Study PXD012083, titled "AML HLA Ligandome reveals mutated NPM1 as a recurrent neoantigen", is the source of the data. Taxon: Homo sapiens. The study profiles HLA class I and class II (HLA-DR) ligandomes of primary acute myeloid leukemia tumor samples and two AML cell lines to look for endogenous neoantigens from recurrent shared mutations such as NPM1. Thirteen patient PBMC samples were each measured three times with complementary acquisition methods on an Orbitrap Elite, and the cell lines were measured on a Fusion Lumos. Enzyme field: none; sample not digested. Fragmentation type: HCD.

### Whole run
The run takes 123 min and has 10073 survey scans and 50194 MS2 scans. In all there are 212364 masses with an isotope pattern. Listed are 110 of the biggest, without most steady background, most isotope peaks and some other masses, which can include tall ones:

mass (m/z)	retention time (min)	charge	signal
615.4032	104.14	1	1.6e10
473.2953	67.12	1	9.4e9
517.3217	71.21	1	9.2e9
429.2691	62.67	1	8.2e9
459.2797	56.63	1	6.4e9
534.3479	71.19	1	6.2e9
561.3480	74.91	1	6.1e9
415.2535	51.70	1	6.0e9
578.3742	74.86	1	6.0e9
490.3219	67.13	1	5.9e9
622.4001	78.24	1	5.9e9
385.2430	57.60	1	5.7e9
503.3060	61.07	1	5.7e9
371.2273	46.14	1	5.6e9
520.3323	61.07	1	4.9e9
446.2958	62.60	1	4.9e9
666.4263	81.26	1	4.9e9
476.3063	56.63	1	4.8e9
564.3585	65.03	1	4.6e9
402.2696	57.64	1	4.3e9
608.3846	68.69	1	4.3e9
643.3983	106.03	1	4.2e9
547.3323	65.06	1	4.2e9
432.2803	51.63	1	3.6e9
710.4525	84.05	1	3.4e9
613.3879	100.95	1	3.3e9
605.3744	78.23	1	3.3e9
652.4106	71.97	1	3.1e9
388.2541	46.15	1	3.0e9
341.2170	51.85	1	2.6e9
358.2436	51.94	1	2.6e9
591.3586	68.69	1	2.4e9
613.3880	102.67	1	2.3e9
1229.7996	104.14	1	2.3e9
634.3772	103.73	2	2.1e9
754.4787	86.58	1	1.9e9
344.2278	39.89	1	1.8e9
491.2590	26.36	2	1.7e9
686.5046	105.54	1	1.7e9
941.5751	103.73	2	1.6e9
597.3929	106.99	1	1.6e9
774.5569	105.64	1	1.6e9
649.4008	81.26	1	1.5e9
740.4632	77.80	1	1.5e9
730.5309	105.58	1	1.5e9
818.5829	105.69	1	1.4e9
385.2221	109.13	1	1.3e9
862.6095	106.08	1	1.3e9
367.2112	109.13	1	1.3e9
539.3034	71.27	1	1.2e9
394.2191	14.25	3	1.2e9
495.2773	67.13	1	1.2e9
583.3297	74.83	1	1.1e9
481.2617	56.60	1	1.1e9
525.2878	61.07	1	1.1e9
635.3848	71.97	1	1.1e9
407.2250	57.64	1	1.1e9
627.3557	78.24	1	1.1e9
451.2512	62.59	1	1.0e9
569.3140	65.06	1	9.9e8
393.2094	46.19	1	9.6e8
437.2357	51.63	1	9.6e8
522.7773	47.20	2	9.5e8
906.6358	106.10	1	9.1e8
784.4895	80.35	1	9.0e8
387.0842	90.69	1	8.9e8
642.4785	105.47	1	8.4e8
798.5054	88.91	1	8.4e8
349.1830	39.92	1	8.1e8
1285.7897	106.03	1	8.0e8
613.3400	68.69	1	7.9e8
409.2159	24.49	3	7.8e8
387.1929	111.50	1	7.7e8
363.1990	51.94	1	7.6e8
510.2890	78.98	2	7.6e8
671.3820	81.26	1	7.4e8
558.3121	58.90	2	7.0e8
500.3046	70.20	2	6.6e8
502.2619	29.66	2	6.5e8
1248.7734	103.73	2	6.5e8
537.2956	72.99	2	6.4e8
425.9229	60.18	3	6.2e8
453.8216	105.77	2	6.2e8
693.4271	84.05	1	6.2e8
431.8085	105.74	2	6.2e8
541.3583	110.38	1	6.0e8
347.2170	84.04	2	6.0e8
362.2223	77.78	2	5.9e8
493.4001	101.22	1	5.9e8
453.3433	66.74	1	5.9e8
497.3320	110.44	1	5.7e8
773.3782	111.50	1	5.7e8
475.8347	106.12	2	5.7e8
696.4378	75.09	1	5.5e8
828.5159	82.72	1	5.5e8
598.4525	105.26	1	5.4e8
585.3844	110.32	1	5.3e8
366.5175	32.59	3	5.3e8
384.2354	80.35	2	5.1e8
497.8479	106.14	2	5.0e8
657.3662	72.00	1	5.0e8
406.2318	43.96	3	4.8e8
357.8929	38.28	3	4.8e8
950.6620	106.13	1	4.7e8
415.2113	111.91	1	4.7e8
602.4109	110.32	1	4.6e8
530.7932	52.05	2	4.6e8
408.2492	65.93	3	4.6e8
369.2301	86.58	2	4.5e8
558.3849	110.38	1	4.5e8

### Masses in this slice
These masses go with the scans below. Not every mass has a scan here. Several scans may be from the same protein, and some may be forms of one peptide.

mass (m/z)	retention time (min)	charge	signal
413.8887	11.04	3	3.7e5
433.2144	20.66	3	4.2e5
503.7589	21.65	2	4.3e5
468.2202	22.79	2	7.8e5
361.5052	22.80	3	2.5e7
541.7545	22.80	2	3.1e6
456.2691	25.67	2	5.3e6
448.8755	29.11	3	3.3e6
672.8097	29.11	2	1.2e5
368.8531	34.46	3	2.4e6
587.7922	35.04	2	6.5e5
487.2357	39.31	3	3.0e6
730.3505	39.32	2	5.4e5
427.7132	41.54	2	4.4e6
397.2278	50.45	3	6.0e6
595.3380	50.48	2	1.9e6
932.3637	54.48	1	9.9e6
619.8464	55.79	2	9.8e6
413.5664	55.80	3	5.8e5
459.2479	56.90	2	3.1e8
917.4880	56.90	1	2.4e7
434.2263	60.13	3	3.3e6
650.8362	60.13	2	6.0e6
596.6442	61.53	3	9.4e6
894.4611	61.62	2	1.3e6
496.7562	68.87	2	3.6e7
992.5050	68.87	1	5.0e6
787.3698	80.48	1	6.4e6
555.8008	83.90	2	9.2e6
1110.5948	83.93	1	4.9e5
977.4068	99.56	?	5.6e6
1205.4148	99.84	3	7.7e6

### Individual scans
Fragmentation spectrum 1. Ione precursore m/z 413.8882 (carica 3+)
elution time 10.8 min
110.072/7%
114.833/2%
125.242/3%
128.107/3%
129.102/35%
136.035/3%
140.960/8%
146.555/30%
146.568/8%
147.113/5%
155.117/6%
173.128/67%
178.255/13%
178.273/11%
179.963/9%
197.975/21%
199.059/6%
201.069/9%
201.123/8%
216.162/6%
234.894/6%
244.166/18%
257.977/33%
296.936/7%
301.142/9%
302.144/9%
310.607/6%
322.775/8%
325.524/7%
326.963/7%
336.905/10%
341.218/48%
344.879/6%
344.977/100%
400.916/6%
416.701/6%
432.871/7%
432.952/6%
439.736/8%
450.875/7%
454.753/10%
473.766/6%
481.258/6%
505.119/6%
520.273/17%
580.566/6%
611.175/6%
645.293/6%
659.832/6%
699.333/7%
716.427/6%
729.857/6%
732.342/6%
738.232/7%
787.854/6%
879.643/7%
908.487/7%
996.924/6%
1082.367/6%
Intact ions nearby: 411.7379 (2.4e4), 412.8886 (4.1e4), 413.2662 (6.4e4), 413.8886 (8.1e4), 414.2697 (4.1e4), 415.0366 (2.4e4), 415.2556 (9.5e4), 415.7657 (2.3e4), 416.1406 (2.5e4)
Identified fragments:
147.113 → y1 +K
244.166 → y2 +P
341.218 → y3 +P
908.487 → y8
454.753 → y8 2+
520.273 → y9 2+ +M
201.123 → b2 +TV
129.102 → y1-H2O
173.128 → a2
110.072 → Imm-H
Peptide call: TVMNSKTHPPK
Conf.: secure

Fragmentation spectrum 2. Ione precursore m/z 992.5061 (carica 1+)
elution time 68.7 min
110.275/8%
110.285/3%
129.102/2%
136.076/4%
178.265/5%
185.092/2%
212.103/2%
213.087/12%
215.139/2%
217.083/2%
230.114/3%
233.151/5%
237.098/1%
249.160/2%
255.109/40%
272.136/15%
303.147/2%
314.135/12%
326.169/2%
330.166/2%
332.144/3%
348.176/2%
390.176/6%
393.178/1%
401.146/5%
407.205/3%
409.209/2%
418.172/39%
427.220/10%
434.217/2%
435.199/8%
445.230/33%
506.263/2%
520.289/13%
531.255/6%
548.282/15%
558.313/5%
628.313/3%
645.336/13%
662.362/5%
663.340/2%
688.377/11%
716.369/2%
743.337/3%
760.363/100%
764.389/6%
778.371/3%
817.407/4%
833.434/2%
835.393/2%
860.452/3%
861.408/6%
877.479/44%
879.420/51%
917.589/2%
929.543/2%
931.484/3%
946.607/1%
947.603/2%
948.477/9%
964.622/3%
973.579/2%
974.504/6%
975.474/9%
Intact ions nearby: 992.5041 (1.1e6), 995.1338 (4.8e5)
Identified fragments:
233.151 → y2 +TL
348.176 → y3 +D
445.230 → y4 +P
558.313 → y5 +L
877.479 → y7 +RY
272.136 → b2 +DR
435.199 → b3 +Y
548.282 → b4 +L
645.336 → b5 +P
760.363 → b6 +D
861.408 → b7 +T
215.139 → y2-H2O
330.166 → y3-H2O
427.220 → y4-H2O
860.452 → y7-NH3
531.255 → b4-NH3
628.313 → b5-NH3
743.337 → b6-NH3
407.205 → a3
520.289 → a4
974.504 → precursor-H2O
975.474 → precursor-NH3
185.092 → PD-CO internal
213.087 → PD internal
217.083 → DT internal
314.135 → PDT internal
326.169 → LPD internal
136.076 → Imm-Y
Peptide call: DRYLPDTL
Conf.: secure

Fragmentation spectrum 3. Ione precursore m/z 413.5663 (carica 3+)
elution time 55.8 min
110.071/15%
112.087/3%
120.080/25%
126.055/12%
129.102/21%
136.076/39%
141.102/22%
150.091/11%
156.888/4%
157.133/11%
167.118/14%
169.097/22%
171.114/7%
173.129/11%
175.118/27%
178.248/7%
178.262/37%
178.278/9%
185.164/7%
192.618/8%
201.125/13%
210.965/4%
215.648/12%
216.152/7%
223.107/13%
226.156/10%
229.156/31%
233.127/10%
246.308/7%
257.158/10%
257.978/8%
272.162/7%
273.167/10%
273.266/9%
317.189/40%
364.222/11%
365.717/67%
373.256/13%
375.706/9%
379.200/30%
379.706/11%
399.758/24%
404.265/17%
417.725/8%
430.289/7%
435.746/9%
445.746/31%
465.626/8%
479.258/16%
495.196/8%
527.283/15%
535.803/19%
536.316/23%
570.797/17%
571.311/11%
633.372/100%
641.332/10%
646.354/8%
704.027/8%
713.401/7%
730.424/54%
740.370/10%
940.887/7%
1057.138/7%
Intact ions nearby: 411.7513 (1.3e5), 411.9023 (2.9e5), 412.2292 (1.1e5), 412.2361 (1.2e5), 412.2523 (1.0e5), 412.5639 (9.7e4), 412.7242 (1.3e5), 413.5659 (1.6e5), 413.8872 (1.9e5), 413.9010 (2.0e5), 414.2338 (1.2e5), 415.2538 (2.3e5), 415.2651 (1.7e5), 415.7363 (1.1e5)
Identified fragments:
175.118 → y1 +R
430.289 → y3 +VR
215.648 → y3 2+
379.200 → y6 2+ +PDD
435.746 → y7 2+ +L
479.258 → y8 2+ +S
535.803 → y9 2+ +I
169.097 → b2 +PA
740.370 → y6-NH3
527.283 → y9-NH3 2+
141.102 → a2
112.087 → Imm-R-NH3
216.152 → y3 2+ 13C
Peptide call: PAISLPDDVRR
Conf.: secure

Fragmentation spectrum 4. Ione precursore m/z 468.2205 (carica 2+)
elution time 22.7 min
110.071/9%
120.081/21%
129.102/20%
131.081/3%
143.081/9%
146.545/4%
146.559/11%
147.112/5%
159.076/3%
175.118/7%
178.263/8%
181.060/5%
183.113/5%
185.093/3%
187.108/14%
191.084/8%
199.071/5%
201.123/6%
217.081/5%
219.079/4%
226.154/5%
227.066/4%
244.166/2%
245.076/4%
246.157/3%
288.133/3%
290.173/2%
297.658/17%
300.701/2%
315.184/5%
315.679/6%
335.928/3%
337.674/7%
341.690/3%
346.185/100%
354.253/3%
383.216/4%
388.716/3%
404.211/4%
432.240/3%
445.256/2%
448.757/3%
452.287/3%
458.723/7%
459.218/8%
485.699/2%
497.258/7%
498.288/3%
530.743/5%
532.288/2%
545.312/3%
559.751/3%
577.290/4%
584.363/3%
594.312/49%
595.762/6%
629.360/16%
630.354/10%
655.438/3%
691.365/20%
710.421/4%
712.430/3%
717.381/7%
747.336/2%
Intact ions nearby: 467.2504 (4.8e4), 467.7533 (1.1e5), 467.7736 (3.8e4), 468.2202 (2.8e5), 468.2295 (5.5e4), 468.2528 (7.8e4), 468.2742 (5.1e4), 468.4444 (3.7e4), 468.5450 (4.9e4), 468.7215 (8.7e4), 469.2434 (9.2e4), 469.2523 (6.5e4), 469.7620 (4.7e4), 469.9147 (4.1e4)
Identified fragments:
175.118 → y1 +R
246.157 → y2 +A
383.216 → y3 +H
497.258 → y4 +N
594.312 → y5 +P
297.658 → y5 2+
691.365 → y6 +P
346.185 → y6 2+
245.076 → b2 +ED
577.290 → y5-NH3
337.674 → y6-NH3 2+
227.066 → b2-H2O
217.081 → a2
459.218 → precursor-H2O 2+
110.071 → Imm-H
Peptide call: EDPPNHAR
Conf.: secure

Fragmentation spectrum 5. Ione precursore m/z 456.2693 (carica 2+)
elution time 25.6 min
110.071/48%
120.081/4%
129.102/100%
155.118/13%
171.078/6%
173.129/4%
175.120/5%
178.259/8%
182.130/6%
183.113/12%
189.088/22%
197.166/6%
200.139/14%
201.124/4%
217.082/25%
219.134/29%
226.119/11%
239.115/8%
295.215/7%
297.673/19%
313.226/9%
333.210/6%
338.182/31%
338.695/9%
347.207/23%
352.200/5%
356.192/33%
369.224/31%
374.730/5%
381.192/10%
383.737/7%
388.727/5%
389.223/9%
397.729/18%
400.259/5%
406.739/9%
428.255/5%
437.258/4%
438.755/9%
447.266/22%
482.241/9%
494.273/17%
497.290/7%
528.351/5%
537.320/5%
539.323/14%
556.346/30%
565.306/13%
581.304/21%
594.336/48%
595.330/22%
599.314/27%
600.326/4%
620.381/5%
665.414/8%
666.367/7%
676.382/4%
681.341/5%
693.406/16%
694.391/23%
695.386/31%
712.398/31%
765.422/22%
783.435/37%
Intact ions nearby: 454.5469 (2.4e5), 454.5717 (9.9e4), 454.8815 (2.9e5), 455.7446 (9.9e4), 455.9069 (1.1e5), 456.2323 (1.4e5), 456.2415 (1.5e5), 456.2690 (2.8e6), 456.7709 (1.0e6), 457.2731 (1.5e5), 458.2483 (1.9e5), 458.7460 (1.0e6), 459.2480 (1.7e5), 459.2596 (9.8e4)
Identified fragments:
219.134 → y2 +TV
356.192 → y3 +H
599.314 → y6 +SGV
712.398 → y7 +I
783.435 → y8 +A
200.139 → b2 +KA
313.226 → b3 +I
400.259 → b4 +S
556.346 → b6 +GV
693.406 → b7 +H
347.207 → b7 2+
397.729 → b8 2+ +T
201.124 → y2-H2O
338.182 → y3-H2O
494.273 → y5-H2O
581.304 → y6-H2O
694.391 → y7-H2O
765.422 → y8-H2O
182.130 → b2-H2O
183.113 → b2-NH3
295.215 → b3-H2O
539.323 → b6-NH3
676.382 → b7-NH3
338.695 → b7-NH3 2+
388.727 → b8-H2O 2+
528.351 → a6
447.266 → precursor-H2O 2+
239.115 → HT internal
110.071 → Imm-H
Peptide call: KAISGVHTV
Conf.: secure

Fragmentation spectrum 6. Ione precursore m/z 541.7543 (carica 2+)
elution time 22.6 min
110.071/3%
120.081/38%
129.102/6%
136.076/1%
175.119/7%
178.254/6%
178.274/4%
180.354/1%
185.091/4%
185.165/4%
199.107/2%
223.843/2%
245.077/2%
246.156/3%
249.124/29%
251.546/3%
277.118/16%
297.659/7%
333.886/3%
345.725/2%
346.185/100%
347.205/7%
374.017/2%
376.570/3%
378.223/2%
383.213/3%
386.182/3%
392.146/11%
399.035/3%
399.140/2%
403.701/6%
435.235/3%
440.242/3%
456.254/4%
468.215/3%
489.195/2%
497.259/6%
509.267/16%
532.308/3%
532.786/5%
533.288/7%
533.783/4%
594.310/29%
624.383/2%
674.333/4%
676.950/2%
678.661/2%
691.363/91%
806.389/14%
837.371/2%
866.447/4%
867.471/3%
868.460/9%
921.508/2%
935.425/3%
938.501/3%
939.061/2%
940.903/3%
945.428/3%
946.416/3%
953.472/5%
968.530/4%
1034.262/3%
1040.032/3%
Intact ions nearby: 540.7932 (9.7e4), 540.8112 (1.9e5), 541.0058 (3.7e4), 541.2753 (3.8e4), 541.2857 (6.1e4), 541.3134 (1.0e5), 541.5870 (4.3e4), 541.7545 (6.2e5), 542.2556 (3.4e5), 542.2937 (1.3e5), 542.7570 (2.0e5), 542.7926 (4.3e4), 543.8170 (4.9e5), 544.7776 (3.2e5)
Against scan 4, this peptide measures about 147.07 Da heavier. Shared peaks include scan 4's y1, y2, y3, y4, y5, y5 2+, y6 and y6 2+. Moved by the same mass: scan 4's b2 to 392.146 (b3 here).
Identified fragments:
175.119 → y1 +R
246.156 → y2 +A
383.213 → y3 +H
497.259 → y4 +N
594.310 → y5 +P
297.659 → y5 2+
691.363 → y6 +P
346.185 → y6 2+
806.389 → y7 +D
403.701 → y7 2+
935.425 → y8 +E
468.215 → y8 2+
277.118 → b2 +FE
392.146 → b3 +D
489.195 → b4 +P
674.333 → y6-NH3
249.124 → a2
245.077 → ED internal
110.071 → Imm-H
120.081 → Imm-F
Peptide call: FEDPPNHAR
Conf.: secure

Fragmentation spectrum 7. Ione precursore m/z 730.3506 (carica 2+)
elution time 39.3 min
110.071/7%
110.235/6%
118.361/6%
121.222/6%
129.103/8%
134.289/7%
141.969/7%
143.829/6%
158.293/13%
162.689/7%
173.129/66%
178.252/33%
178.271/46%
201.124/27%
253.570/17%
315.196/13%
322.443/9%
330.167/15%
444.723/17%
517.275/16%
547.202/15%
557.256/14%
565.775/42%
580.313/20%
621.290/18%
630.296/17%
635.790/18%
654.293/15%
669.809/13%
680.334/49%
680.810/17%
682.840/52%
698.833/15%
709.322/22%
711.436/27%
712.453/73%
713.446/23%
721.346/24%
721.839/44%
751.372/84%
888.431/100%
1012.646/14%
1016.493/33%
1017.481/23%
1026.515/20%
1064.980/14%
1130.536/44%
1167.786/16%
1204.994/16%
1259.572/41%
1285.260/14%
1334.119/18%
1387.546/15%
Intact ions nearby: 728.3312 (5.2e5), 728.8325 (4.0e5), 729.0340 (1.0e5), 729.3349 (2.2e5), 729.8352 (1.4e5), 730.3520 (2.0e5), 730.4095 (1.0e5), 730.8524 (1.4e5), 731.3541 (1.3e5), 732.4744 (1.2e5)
Identified fragments:
517.275 → y4
680.334 → y5 +Y
751.372 → y6 +A
888.431 → y7 +H
444.723 → y7 2+
1016.493 → y9 +GA
1130.536 → y10 +N
565.775 → y10 2+
1259.572 → y11 +E
630.296 → y11 2+
201.124 → b2 +SL
330.167 → b3 +E
709.322 → b7
557.256 → y10-NH3 2+
621.290 → y11-H2O 2+
173.129 → a2
721.346 → precursor-H2O 2+
721.839 → precursor-NH3 2+
110.071 → Imm-H
Peptide call: SLENGAHAYNREV
Conf.: secure

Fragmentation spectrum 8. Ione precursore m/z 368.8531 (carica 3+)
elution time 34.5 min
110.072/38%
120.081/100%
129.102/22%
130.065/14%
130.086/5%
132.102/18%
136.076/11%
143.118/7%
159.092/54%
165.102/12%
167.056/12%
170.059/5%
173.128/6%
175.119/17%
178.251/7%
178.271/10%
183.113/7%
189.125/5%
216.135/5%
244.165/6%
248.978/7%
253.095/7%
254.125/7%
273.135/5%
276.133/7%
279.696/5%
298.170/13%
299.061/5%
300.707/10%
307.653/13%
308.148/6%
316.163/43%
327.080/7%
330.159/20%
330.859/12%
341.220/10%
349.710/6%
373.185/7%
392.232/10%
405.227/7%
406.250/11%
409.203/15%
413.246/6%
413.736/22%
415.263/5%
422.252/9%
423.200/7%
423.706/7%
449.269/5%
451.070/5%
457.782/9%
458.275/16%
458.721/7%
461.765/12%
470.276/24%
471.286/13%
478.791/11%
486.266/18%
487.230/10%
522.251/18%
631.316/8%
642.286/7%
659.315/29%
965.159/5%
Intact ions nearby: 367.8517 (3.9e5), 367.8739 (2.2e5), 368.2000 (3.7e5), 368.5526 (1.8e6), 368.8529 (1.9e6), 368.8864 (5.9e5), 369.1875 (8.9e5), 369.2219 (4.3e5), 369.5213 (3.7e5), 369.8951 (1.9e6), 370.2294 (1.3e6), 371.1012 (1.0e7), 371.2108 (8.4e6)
Identified fragments:
132.102 → y1 +L
189.125 → y2 +G
522.251 → b4
659.315 → b5 +H
330.159 → b5 2+
423.200 → b6 2+ +W
458.721 → b7 2+ +A
487.230 → b8 2+ +G
254.125 → b2-NH3
642.286 → b5-NH3
631.316 → a5
110.072 → Imm-H
159.092 → Imm-W
423.706 → b6 2+ 13C
Peptide call: NRHNHWAGL
Conf.: secure

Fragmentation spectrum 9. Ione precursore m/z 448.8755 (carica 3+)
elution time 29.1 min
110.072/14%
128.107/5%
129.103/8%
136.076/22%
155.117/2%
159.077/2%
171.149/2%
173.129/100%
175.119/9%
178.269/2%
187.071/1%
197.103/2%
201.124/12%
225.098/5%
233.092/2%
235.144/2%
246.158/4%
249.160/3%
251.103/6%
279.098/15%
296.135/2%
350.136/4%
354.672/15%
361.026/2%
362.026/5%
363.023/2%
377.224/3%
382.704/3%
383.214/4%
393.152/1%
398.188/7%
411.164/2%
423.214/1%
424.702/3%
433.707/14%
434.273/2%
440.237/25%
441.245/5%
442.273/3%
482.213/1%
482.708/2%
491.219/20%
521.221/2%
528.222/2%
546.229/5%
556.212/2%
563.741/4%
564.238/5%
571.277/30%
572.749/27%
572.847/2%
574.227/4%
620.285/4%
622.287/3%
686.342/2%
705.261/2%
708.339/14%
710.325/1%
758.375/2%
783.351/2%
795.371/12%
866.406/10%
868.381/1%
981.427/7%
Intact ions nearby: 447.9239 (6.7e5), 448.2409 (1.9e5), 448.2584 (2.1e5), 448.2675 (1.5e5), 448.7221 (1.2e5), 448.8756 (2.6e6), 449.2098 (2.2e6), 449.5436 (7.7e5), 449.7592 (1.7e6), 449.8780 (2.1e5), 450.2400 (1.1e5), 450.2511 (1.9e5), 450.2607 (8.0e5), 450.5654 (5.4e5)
Identified fragments:
175.119 → y1 +R
246.158 → y2 +A
383.214 → y3 +H
440.237 → y4 +G
571.277 → y5 +M
708.339 → y6 +H
354.672 → y6 2+
795.371 → y7 +S
398.188 → y7 2+
866.406 → y8 +A
433.707 → y8 2+
981.427 → y9 +D
491.219 → y9 2+
572.749 → y10 2+ +Y
622.287 → y11 2+ +V
201.124 → b2 +TV
423.214 → y4-NH3
424.702 → y8-H2O 2+
482.213 → y9-H2O 2+
482.708 → y9-NH3 2+
563.741 → y10-H2O 2+
564.238 → y10-NH3 2+
173.129 → a2
159.077 → AS internal
187.071 → DA internal
197.103 → SH-CO internal
225.098 → SH internal
251.103 → YD-CO internal
279.098 → YD internal
296.135 → ASH internal
350.136 → YDA internal
411.164 → DASH internal
110.072 → Imm-H
136.076 → Imm-Y
Peptide call: TVYDASHMGHAR
Conf.: secure

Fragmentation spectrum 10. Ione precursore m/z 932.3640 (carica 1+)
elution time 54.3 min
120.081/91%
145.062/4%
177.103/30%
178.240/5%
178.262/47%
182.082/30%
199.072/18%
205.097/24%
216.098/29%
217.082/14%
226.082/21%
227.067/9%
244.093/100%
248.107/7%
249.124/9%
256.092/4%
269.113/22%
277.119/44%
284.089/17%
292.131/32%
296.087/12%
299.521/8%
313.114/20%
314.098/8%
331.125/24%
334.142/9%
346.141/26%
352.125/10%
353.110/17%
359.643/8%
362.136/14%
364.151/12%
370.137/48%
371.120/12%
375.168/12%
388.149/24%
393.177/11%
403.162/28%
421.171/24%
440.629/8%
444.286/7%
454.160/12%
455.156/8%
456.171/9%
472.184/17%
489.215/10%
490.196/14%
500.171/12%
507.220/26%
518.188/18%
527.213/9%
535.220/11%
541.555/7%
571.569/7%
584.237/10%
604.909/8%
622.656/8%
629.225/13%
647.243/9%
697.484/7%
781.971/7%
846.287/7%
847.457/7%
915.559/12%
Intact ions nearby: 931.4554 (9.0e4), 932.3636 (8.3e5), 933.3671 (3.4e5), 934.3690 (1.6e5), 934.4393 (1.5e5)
Identified fragments:
182.082 → y1 +Y
269.113 → y2 +S
244.093 → b2 +NE
331.125 → b3 +S
388.149 → b4 +G
535.220 → b5 +F
527.213 → y4-H2O
584.237 → y5-H2O
370.137 → b4-H2O
371.120 → b4-NH3
518.188 → b5-NH3
647.243 → b6-NH3
216.098 → a2
507.220 → a5
292.131 → SGF internal
334.142 → GFE internal
346.141 → FES-H2O internal
364.151 → FES internal
421.171 → ESGF internal
120.081 → Imm-F
Peptide call: NESGFESY
Conf.: secure

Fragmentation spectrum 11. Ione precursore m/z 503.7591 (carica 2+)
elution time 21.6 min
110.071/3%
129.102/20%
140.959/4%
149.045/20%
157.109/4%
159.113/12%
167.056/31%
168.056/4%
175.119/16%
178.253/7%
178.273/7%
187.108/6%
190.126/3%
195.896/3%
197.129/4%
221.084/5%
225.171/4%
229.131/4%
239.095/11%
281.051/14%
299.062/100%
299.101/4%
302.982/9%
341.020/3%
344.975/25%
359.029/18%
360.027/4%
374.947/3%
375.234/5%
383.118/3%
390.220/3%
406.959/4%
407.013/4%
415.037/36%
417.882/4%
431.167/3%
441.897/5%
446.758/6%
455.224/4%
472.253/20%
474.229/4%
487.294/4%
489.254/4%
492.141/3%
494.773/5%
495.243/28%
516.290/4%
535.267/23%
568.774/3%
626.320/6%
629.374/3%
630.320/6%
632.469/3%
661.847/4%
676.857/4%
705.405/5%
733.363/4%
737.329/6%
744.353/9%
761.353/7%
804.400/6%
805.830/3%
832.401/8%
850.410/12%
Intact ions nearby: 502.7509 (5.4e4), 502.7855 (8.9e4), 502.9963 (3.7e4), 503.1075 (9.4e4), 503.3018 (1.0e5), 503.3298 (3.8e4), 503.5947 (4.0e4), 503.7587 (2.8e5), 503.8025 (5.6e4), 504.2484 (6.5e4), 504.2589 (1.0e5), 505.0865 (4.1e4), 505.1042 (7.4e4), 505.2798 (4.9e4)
Identified fragments:
175.119 → y1 +R
535.267 → y5
737.329 → y7 +SD
850.410 → y8 +L
472.253 → b4
630.320 → b6 +GT
761.353 → b7 +M
832.401 → b8 +A
157.109 → y1-H2O
229.131 → y2-NH3
455.224 → b4-NH3
733.363 → a7
804.400 → a8
495.243 → precursor-NH3 2+
Peptide call: RLSDGTMAR
Conf.: secure

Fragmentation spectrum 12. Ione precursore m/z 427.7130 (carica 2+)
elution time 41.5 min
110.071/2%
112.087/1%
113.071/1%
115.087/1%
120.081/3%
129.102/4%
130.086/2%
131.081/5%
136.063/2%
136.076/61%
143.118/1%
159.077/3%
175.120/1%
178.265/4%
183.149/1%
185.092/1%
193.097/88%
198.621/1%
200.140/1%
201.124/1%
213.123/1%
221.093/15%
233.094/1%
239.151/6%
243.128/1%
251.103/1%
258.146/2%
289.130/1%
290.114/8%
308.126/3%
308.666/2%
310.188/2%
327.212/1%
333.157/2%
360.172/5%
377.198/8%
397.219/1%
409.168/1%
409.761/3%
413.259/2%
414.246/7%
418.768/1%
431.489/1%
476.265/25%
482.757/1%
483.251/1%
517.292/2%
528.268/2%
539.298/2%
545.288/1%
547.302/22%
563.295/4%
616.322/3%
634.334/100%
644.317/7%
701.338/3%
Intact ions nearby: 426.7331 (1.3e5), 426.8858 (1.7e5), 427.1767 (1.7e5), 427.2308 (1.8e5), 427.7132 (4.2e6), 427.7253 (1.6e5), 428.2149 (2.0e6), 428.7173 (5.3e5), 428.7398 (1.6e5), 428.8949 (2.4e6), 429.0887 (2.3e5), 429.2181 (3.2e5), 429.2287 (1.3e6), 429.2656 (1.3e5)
Identified fragments:
377.198 → y3 +RMA
476.265 → y4 +V
547.302 → y5 +A
221.093 → b2 +GY
308.126 → b3 +S
634.334 → b6 +AVR
360.172 → y3-NH3
290.114 → b3-H2O
616.322 → b6-H2O
308.666 → b6-H2O 2+
193.097 → a2
131.081 → SA-CO internal
159.077 → SA internal
233.094 → YS-H2O internal
251.103 → YS internal
258.146 → SAV internal
327.212 → AVR internal
414.246 → SAVR internal
112.087 → Imm-R-NH3
136.076 → Imm-Y
Peptide call: GYSAVRMA
Conf.: probable

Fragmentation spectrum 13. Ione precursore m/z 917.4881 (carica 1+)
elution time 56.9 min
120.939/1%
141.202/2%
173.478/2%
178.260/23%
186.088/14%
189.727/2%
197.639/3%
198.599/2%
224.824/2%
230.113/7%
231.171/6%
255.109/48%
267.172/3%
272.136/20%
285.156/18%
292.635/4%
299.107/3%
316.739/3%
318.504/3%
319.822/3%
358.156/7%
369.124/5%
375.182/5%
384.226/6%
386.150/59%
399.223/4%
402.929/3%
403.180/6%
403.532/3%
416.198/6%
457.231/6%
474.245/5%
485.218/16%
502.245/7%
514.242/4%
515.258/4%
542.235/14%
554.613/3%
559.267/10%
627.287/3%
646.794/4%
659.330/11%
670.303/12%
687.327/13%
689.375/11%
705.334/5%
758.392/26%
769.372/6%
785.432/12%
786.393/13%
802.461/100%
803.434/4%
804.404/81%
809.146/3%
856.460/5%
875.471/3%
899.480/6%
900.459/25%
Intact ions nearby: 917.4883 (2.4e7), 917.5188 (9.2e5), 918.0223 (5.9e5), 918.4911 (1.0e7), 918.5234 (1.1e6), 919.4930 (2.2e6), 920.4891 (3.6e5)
Identified fragments:
231.171 → y2 +VL
802.461 → y7
272.136 → b2 +DR
403.180 → b3 +M
502.245 → b4 +V
559.267 → b5 +G
687.327 → b6 +Q
786.393 → b7 +V
399.223 → y4-NH3
785.432 → y7-NH3
485.218 → b4-NH3
542.235 → b5-NH3
670.303 → b6-NH3
769.372 → b7-NH3
375.182 → a3
659.330 → a6
899.480 → precursor-H2O
900.459 → precursor-NH3
186.088 → GQ internal
285.156 → VGQ internal
384.226 → VGQV internal
416.198 → MVGQ internal
Peptide call: DRMVGQVL
Conf.: secure

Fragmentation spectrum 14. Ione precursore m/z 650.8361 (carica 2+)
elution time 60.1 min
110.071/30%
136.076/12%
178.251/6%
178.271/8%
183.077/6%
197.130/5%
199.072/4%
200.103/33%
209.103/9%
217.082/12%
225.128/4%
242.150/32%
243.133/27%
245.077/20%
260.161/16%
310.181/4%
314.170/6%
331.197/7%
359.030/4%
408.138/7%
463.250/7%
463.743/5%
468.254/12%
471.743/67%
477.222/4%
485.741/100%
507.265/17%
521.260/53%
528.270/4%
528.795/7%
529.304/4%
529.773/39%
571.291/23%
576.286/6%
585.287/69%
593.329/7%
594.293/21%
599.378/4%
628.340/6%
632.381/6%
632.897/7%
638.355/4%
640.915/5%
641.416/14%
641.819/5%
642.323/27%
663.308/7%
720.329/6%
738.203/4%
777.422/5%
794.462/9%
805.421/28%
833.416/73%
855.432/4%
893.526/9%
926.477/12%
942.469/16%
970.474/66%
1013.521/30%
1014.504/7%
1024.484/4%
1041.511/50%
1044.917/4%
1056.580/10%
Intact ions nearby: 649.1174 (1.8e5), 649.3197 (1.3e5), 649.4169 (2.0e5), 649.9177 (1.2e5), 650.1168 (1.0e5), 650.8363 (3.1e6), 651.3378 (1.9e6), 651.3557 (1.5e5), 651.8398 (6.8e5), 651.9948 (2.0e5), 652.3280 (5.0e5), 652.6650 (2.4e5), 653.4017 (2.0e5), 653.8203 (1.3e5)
Identified fragments:
260.161 → y2 +QL
331.197 → y3 +A
468.254 → y4 +H
638.355 → y6 +GL
794.462 → y7 +R
893.526 → y8 +V
1056.580 → y9 +Y
528.795 → y9 2+
593.329 → y10 2+ +E
245.077 → b2 +DE
408.138 → b3 +Y
663.308 → b5 +VR
720.329 → b6 +G
833.416 → b7 +L
970.474 → b8 +H
485.741 → b8 2+
1041.511 → b9 +A
521.260 → b9 2+
585.287 → b10 2+ +Q
242.150 → y2-H2O
243.133 → y2-NH3
314.170 → y3-NH3
477.222 → b8-NH3 2+
1024.484 → b9-NH3
576.286 → b10-H2O 2+
217.082 → a2
805.421 → a7
1013.521 → a9
641.819 → precursor-H2O 2+
642.323 → precursor-NH3 2+
200.103 → AQ internal
209.103 → HA internal
110.071 → Imm-H
136.076 → Imm-Y
Peptide call: DEYVRGLHAQL
Conf.: secure

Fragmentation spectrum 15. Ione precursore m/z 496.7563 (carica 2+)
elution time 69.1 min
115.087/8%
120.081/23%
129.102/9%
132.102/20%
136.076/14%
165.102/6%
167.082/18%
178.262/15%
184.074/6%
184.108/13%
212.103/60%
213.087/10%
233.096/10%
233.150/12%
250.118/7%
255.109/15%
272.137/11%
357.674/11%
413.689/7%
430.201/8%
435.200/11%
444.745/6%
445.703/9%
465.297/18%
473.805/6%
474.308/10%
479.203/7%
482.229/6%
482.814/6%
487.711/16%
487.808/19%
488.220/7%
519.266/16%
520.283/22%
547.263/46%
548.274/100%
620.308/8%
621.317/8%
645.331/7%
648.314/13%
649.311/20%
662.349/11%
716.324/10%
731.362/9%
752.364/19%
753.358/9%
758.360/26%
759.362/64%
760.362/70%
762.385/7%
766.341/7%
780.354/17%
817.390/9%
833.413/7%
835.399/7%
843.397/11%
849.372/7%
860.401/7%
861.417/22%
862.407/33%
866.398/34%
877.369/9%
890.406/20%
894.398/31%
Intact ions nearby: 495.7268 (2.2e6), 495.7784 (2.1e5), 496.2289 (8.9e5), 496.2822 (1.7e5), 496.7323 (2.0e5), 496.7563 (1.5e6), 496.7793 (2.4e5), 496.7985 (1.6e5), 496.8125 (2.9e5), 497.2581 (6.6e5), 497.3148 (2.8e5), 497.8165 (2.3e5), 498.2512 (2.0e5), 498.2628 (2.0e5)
Same neutral mass as scan 2, at another charge and at about the same time. Shared peaks include that scan's b2, b3, b4, b5, b6, b7 and y2.
Identified fragments:
132.102 → y1 +L
233.150 → y2 +T
272.137 → b2 +DR
435.200 → b3 +Y
548.274 → b4 +L
645.331 → b5 +P
760.362 → b6 +D
861.417 → b7 +T
255.109 → b2-NH3
843.397 → b7-H2O
833.413 → a7
136.076 → Imm-Y
Peptide call: DRYLPDTL
Conf.: secure

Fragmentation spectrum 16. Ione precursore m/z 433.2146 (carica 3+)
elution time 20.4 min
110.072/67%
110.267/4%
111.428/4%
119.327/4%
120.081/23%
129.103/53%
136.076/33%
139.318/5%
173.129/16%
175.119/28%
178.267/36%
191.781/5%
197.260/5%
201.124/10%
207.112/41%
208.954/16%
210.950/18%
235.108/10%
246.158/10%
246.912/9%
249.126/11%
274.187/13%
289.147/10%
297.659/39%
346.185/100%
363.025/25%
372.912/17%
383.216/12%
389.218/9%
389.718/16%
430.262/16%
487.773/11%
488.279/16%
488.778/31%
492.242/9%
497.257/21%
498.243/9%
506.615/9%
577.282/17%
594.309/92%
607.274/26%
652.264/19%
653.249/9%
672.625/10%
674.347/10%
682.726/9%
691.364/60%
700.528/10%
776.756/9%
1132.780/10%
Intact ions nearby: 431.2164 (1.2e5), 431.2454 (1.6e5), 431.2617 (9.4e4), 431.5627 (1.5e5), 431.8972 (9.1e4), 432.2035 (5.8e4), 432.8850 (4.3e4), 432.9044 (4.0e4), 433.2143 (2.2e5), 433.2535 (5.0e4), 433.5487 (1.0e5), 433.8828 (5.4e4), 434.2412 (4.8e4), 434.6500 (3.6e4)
Relative to scan 6, the neutral mass is about 215.13 Da heavier. Shared peaks include scan 6's y1, y2, y3, y4, y5, y5 2+, y6 and y6 2+. Moved by the same mass: that scan's b2 to 492.242 (b4 here), b3 to 607.274 (b5 here).
Identified fragments:
175.119 → y1 +R
246.158 → y2 +A
383.216 → y3 +H
497.257 → y4 +N
594.309 → y5 +P
297.659 → y5 2+
691.364 → y6 +P
346.185 → y6 2+
492.242 → b4
607.274 → b5 +D
577.282 → y5-NH3
289.147 → y5-NH3 2+
207.112 → SF-CO internal
235.108 → SF internal
110.072 → Imm-H
120.081 → Imm-F
Peptide call: KSFEDPPNHAR
Conf.: secure

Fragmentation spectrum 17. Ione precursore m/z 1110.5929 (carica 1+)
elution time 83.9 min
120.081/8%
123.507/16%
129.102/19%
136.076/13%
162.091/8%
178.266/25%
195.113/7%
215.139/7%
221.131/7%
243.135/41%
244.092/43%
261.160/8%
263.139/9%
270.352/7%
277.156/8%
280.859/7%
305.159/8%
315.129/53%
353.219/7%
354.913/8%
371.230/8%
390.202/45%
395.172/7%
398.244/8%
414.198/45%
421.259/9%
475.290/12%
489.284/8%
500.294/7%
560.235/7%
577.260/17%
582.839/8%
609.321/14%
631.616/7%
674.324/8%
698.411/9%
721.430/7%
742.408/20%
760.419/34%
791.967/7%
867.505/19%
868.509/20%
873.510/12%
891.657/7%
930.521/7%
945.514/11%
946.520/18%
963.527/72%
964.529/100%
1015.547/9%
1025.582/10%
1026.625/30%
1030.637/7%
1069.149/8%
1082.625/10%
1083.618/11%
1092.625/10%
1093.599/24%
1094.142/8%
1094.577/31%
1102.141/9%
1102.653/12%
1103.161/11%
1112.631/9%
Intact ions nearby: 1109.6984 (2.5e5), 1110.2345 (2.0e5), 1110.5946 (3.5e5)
Identified fragments:
421.259 → y3 +VRF
867.505 → y7
244.092 → b2 +NE
315.129 → b3 +A
414.198 → b4 +V
577.260 → b5 +Y
945.514 → b8 +LVR
560.235 → b5-NH3
475.290 → VYLV internal
120.081 → Imm-F
136.076 → Imm-Y
868.509 → y7 13C
Peptide call: NEAVYLVRF
Conf.: secure

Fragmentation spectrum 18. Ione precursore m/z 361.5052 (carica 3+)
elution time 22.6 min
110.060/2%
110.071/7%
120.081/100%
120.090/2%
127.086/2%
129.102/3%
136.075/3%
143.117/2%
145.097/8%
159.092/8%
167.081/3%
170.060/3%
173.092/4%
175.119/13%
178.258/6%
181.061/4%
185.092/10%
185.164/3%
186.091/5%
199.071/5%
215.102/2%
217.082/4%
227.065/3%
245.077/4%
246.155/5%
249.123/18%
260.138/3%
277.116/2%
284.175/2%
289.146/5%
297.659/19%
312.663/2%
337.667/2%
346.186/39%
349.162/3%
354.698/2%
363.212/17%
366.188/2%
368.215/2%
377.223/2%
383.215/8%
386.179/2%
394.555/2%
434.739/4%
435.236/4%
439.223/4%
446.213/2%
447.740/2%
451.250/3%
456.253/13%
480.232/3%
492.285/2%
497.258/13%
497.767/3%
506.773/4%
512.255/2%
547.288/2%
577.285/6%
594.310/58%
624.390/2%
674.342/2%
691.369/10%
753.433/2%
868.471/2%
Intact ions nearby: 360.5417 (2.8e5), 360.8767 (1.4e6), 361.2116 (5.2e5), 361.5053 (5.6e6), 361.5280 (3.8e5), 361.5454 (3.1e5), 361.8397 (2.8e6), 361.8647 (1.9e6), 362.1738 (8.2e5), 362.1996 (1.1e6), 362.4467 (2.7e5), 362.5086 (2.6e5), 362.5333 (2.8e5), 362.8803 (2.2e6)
Same neutral mass as scan 6, in a different charge state and at about the same time. The peaks in common include scan 6's y1, y2, y3, y4, y5, y5 2+, y6 and y6 2+.
Identified fragments:
175.119 → y1 +R
246.155 → y2 +A
383.215 → y3 +H
497.258 → y4 +N
594.310 → y5 +P
297.659 → y5 2+
691.369 → y6 +P
346.186 → y6 2+
277.116 → b2 +FE
366.188 → y3-NH3
480.232 → y4-NH3
577.285 → y5-NH3
289.146 → y5-NH3 2+
674.342 → y6-NH3
337.667 → y6-NH3 2+
249.123 → a2
217.082 → ED-CO internal
227.065 → ED-H2O internal
245.077 → ED internal
349.162 → PNH internal
446.213 → PPNH internal
110.071 → Imm-H
120.081 → Imm-F
Peptide call: FEDPPNHAR
Conf.: secure

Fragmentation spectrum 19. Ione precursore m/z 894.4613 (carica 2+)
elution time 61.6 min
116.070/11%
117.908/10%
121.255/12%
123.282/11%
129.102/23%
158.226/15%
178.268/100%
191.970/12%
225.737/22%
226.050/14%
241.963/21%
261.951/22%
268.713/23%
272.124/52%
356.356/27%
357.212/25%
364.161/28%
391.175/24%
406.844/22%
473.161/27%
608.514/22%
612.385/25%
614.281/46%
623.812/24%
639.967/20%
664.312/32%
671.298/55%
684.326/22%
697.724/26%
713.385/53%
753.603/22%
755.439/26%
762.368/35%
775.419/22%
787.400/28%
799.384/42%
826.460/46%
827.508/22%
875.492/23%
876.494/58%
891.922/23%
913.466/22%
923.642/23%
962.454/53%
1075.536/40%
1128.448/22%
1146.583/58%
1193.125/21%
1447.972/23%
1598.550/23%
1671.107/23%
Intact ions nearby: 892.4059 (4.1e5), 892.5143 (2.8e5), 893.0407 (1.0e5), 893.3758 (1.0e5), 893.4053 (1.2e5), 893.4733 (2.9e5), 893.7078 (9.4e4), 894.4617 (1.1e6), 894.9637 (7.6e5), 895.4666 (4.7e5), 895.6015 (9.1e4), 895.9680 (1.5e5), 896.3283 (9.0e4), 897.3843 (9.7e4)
Identified fragments:
116.070 → y1 +P
614.281 → y7
671.298 → y8 +G
799.384 → y9 +K
962.454 → y10 +Y
1075.536 → y11 +I
1146.583 → y12 +A
787.400 → y16 2+
272.124 → b3 +VDG
713.385 → b7
826.460 → b8 +I
Peptide call: VDGLEKAIYKGPGSEAGP
Conf.: secure

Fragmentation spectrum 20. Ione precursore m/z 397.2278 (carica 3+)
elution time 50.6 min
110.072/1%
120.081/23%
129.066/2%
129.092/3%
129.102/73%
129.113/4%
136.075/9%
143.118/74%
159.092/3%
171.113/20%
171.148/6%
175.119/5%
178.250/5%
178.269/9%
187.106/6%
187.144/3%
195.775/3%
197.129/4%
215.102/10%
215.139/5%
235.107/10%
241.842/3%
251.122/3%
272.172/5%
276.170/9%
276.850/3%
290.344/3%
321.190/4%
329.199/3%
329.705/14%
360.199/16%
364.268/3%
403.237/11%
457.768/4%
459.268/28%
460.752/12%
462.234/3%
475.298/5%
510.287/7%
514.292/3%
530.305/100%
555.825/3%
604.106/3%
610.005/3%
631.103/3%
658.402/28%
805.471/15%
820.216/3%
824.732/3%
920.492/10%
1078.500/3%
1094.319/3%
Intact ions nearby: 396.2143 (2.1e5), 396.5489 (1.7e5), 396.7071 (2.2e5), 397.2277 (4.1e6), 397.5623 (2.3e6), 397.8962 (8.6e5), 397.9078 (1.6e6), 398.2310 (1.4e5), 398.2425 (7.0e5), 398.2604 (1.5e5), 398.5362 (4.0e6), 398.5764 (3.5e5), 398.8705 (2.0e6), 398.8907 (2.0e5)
Identified fragments:
175.119 → y1 +R
360.199 → y3 +QG
459.268 → y4 +V
530.305 → y5 +A
658.402 → y6 +K
329.705 → y6 2+
805.471 → y7 +F
403.237 → y7 2+
920.492 → y8 +D
460.752 → y8 2+
510.287 → y9 2+ +V
171.113 → b2 +AV
321.190 → y6-NH3 2+
143.118 → a2
187.106 → VD-CO internal
215.102 → VD internal
276.170 → FK internal
462.234 → DFKA internal
120.081 → Imm-F
129.113 → Imm-R
Peptide call: AVVDFKAVQGR
Conf.: secure

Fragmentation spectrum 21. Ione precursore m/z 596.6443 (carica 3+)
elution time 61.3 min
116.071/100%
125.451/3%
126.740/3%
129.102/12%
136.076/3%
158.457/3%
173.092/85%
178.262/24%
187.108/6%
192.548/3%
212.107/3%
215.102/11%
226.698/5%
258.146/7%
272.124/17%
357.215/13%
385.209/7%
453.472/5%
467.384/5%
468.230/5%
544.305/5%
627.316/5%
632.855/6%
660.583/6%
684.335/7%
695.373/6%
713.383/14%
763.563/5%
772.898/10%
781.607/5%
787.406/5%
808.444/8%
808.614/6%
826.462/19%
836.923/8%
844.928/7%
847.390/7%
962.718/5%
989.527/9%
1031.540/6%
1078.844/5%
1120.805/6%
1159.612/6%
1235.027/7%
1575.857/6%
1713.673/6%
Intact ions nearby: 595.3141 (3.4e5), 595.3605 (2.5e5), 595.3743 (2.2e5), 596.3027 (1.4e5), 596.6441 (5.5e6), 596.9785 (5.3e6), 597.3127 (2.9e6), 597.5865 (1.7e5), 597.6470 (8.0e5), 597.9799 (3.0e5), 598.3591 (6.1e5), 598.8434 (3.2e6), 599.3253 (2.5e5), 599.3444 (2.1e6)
Same neutral mass as scan 19, in a different charge state and at about the same time. The peaks in common include scan 19's b3, b7, b8, y1 and y16 2+.
Identified fragments:
116.071 → y1 +P
173.092 → y2 +G
787.406 → y16 2+
844.928 → y17 2+ +D
215.102 → b2 +VD
272.124 → b3 +G
385.209 → b4 +L
713.383 → b7 +EKA
826.462 → b8 +I
989.527 → b9 +Y
772.898 → b15 2+
836.923 → b17 2+ +AG
695.373 → b7-H2O
808.444 → b8-H2O
187.108 → a2
357.215 → a4
258.146 → EK internal
136.076 → Imm-Y
Peptide call: VDGLEKAIYKGPGSEAGP
Conf.: secure

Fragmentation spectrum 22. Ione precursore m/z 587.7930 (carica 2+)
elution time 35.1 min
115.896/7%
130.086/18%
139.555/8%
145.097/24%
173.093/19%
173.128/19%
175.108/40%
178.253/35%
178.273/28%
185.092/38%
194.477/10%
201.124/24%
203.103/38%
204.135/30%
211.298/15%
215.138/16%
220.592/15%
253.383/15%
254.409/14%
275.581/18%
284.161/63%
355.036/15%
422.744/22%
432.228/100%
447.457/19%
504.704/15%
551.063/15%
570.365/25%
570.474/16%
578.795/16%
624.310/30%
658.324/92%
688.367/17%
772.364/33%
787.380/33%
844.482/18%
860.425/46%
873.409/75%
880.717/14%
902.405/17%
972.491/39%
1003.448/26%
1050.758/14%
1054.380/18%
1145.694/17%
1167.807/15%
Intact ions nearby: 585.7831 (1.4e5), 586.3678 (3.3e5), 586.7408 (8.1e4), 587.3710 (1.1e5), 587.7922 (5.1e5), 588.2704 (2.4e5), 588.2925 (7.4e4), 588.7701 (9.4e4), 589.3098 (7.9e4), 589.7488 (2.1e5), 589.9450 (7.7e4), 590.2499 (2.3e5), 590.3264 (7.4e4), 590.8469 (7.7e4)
Identified fragments:
204.135 → y2 +GK
432.228 → y4 +PM
658.324 → y6 +PE
772.364 → y7 +N
873.409 → y8 +T
972.491 → y9 +V
203.103 → b2 +TT
130.086 → y1-NH3
185.092 → b2-H2O
284.161 → b3-H2O
175.108 → a2
578.795 → precursor-H2O 2+
173.128 → TV-CO internal
201.124 → TV internal
Peptide call: TTVTNPEPMGK
Conf.: secure
Probable co-eluting peptide: TATDYGYTQR, charge 2, m/z 588.27; its peaks: b2 173.093, y5 624.310, y6 787.380, y7 902.405, y8 1003.448

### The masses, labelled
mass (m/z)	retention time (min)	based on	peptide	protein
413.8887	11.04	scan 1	TVMNSKTHPPK	DNMT1
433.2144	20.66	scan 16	KSFEDPPNHAR	DNMT1
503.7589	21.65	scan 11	RLSDGTMAR	DNMT1
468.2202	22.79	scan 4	EDPPNHAR	DNMT1
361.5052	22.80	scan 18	FEDPPNHAR	DNMT1
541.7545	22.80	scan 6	FEDPPNHAR	DNMT1
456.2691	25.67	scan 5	KAISGVHTV	EIF2S3 (or a close relative)
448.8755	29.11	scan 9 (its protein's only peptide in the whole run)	TVYDASHMGHAR	CARS1 (rests on one peptide)
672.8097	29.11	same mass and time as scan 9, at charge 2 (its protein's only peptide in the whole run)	TVYDASHMGHAR	CARS1 (rests on one peptide)
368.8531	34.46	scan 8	NRHNHWAGL	DNMT1
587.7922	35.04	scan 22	TTVTNPEPMGK	DNMT1
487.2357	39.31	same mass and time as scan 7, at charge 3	SLENGAHAYNREV	DNMT1
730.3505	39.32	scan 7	SLENGAHAYNREV	DNMT1
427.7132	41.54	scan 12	GYSAVRMA	COMT
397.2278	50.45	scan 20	AVVDFKAVQGR	DNMT1
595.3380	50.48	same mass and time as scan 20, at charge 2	AVVDFKAVQGR	DNMT1
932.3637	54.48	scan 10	NESGFESY	DNMT1
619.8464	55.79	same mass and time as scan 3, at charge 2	PAISLPDDVRR	DNMT1
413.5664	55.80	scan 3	PAISLPDDVRR	DNMT1
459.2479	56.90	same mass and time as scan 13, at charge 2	DRMVGQVL	EIF2S3
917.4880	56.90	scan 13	DRMVGQVL	EIF2S3
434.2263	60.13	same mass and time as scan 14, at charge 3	DEYVRGLHAQL	TNIP2
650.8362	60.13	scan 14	DEYVRGLHAQL	TNIP2
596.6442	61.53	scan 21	VDGLEKAIYKGPGSEAGP	COMT
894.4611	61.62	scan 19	VDGLEKAIYKGPGSEAGP	COMT
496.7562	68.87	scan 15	DRYLPDTL	COMT
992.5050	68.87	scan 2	DRYLPDTL	COMT
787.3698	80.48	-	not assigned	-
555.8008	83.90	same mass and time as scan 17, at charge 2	NEAVYLVRF	NCBP1
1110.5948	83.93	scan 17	NEAVYLVRF	NCBP1
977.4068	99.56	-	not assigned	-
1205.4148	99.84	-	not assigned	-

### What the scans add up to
- Scans 1, 3, 4, 6, 7, 8, 10, 11, 16, 18, 20 and 22: 11 peptides of DNA (cytosine-5)-methyltransferase 1 (DNMT1, P26358). These scans cover residues 16-26, 91-103, 342-352, 392-399, 1049-1059, 1094-1104, 1445-1453, 1505-1513 and 1525-1535 of its 1616 residues.
- Scans 2, 12, 15, 19 and 21: 3 peptides of Catechol O-methyltransferase (COMT, P21964). These scans cover residues 120-127, 195-202 and 254-271 of its 271 residues.
- Scans 5 and 13: 2 peptides of Eukaryotic translation initiation factor 2 subunit 3 (EIF2S3, P41091). These scans cover residues 59-67 and 351-358 of its 472 residues. 1 of the peptides could also come from a close relative.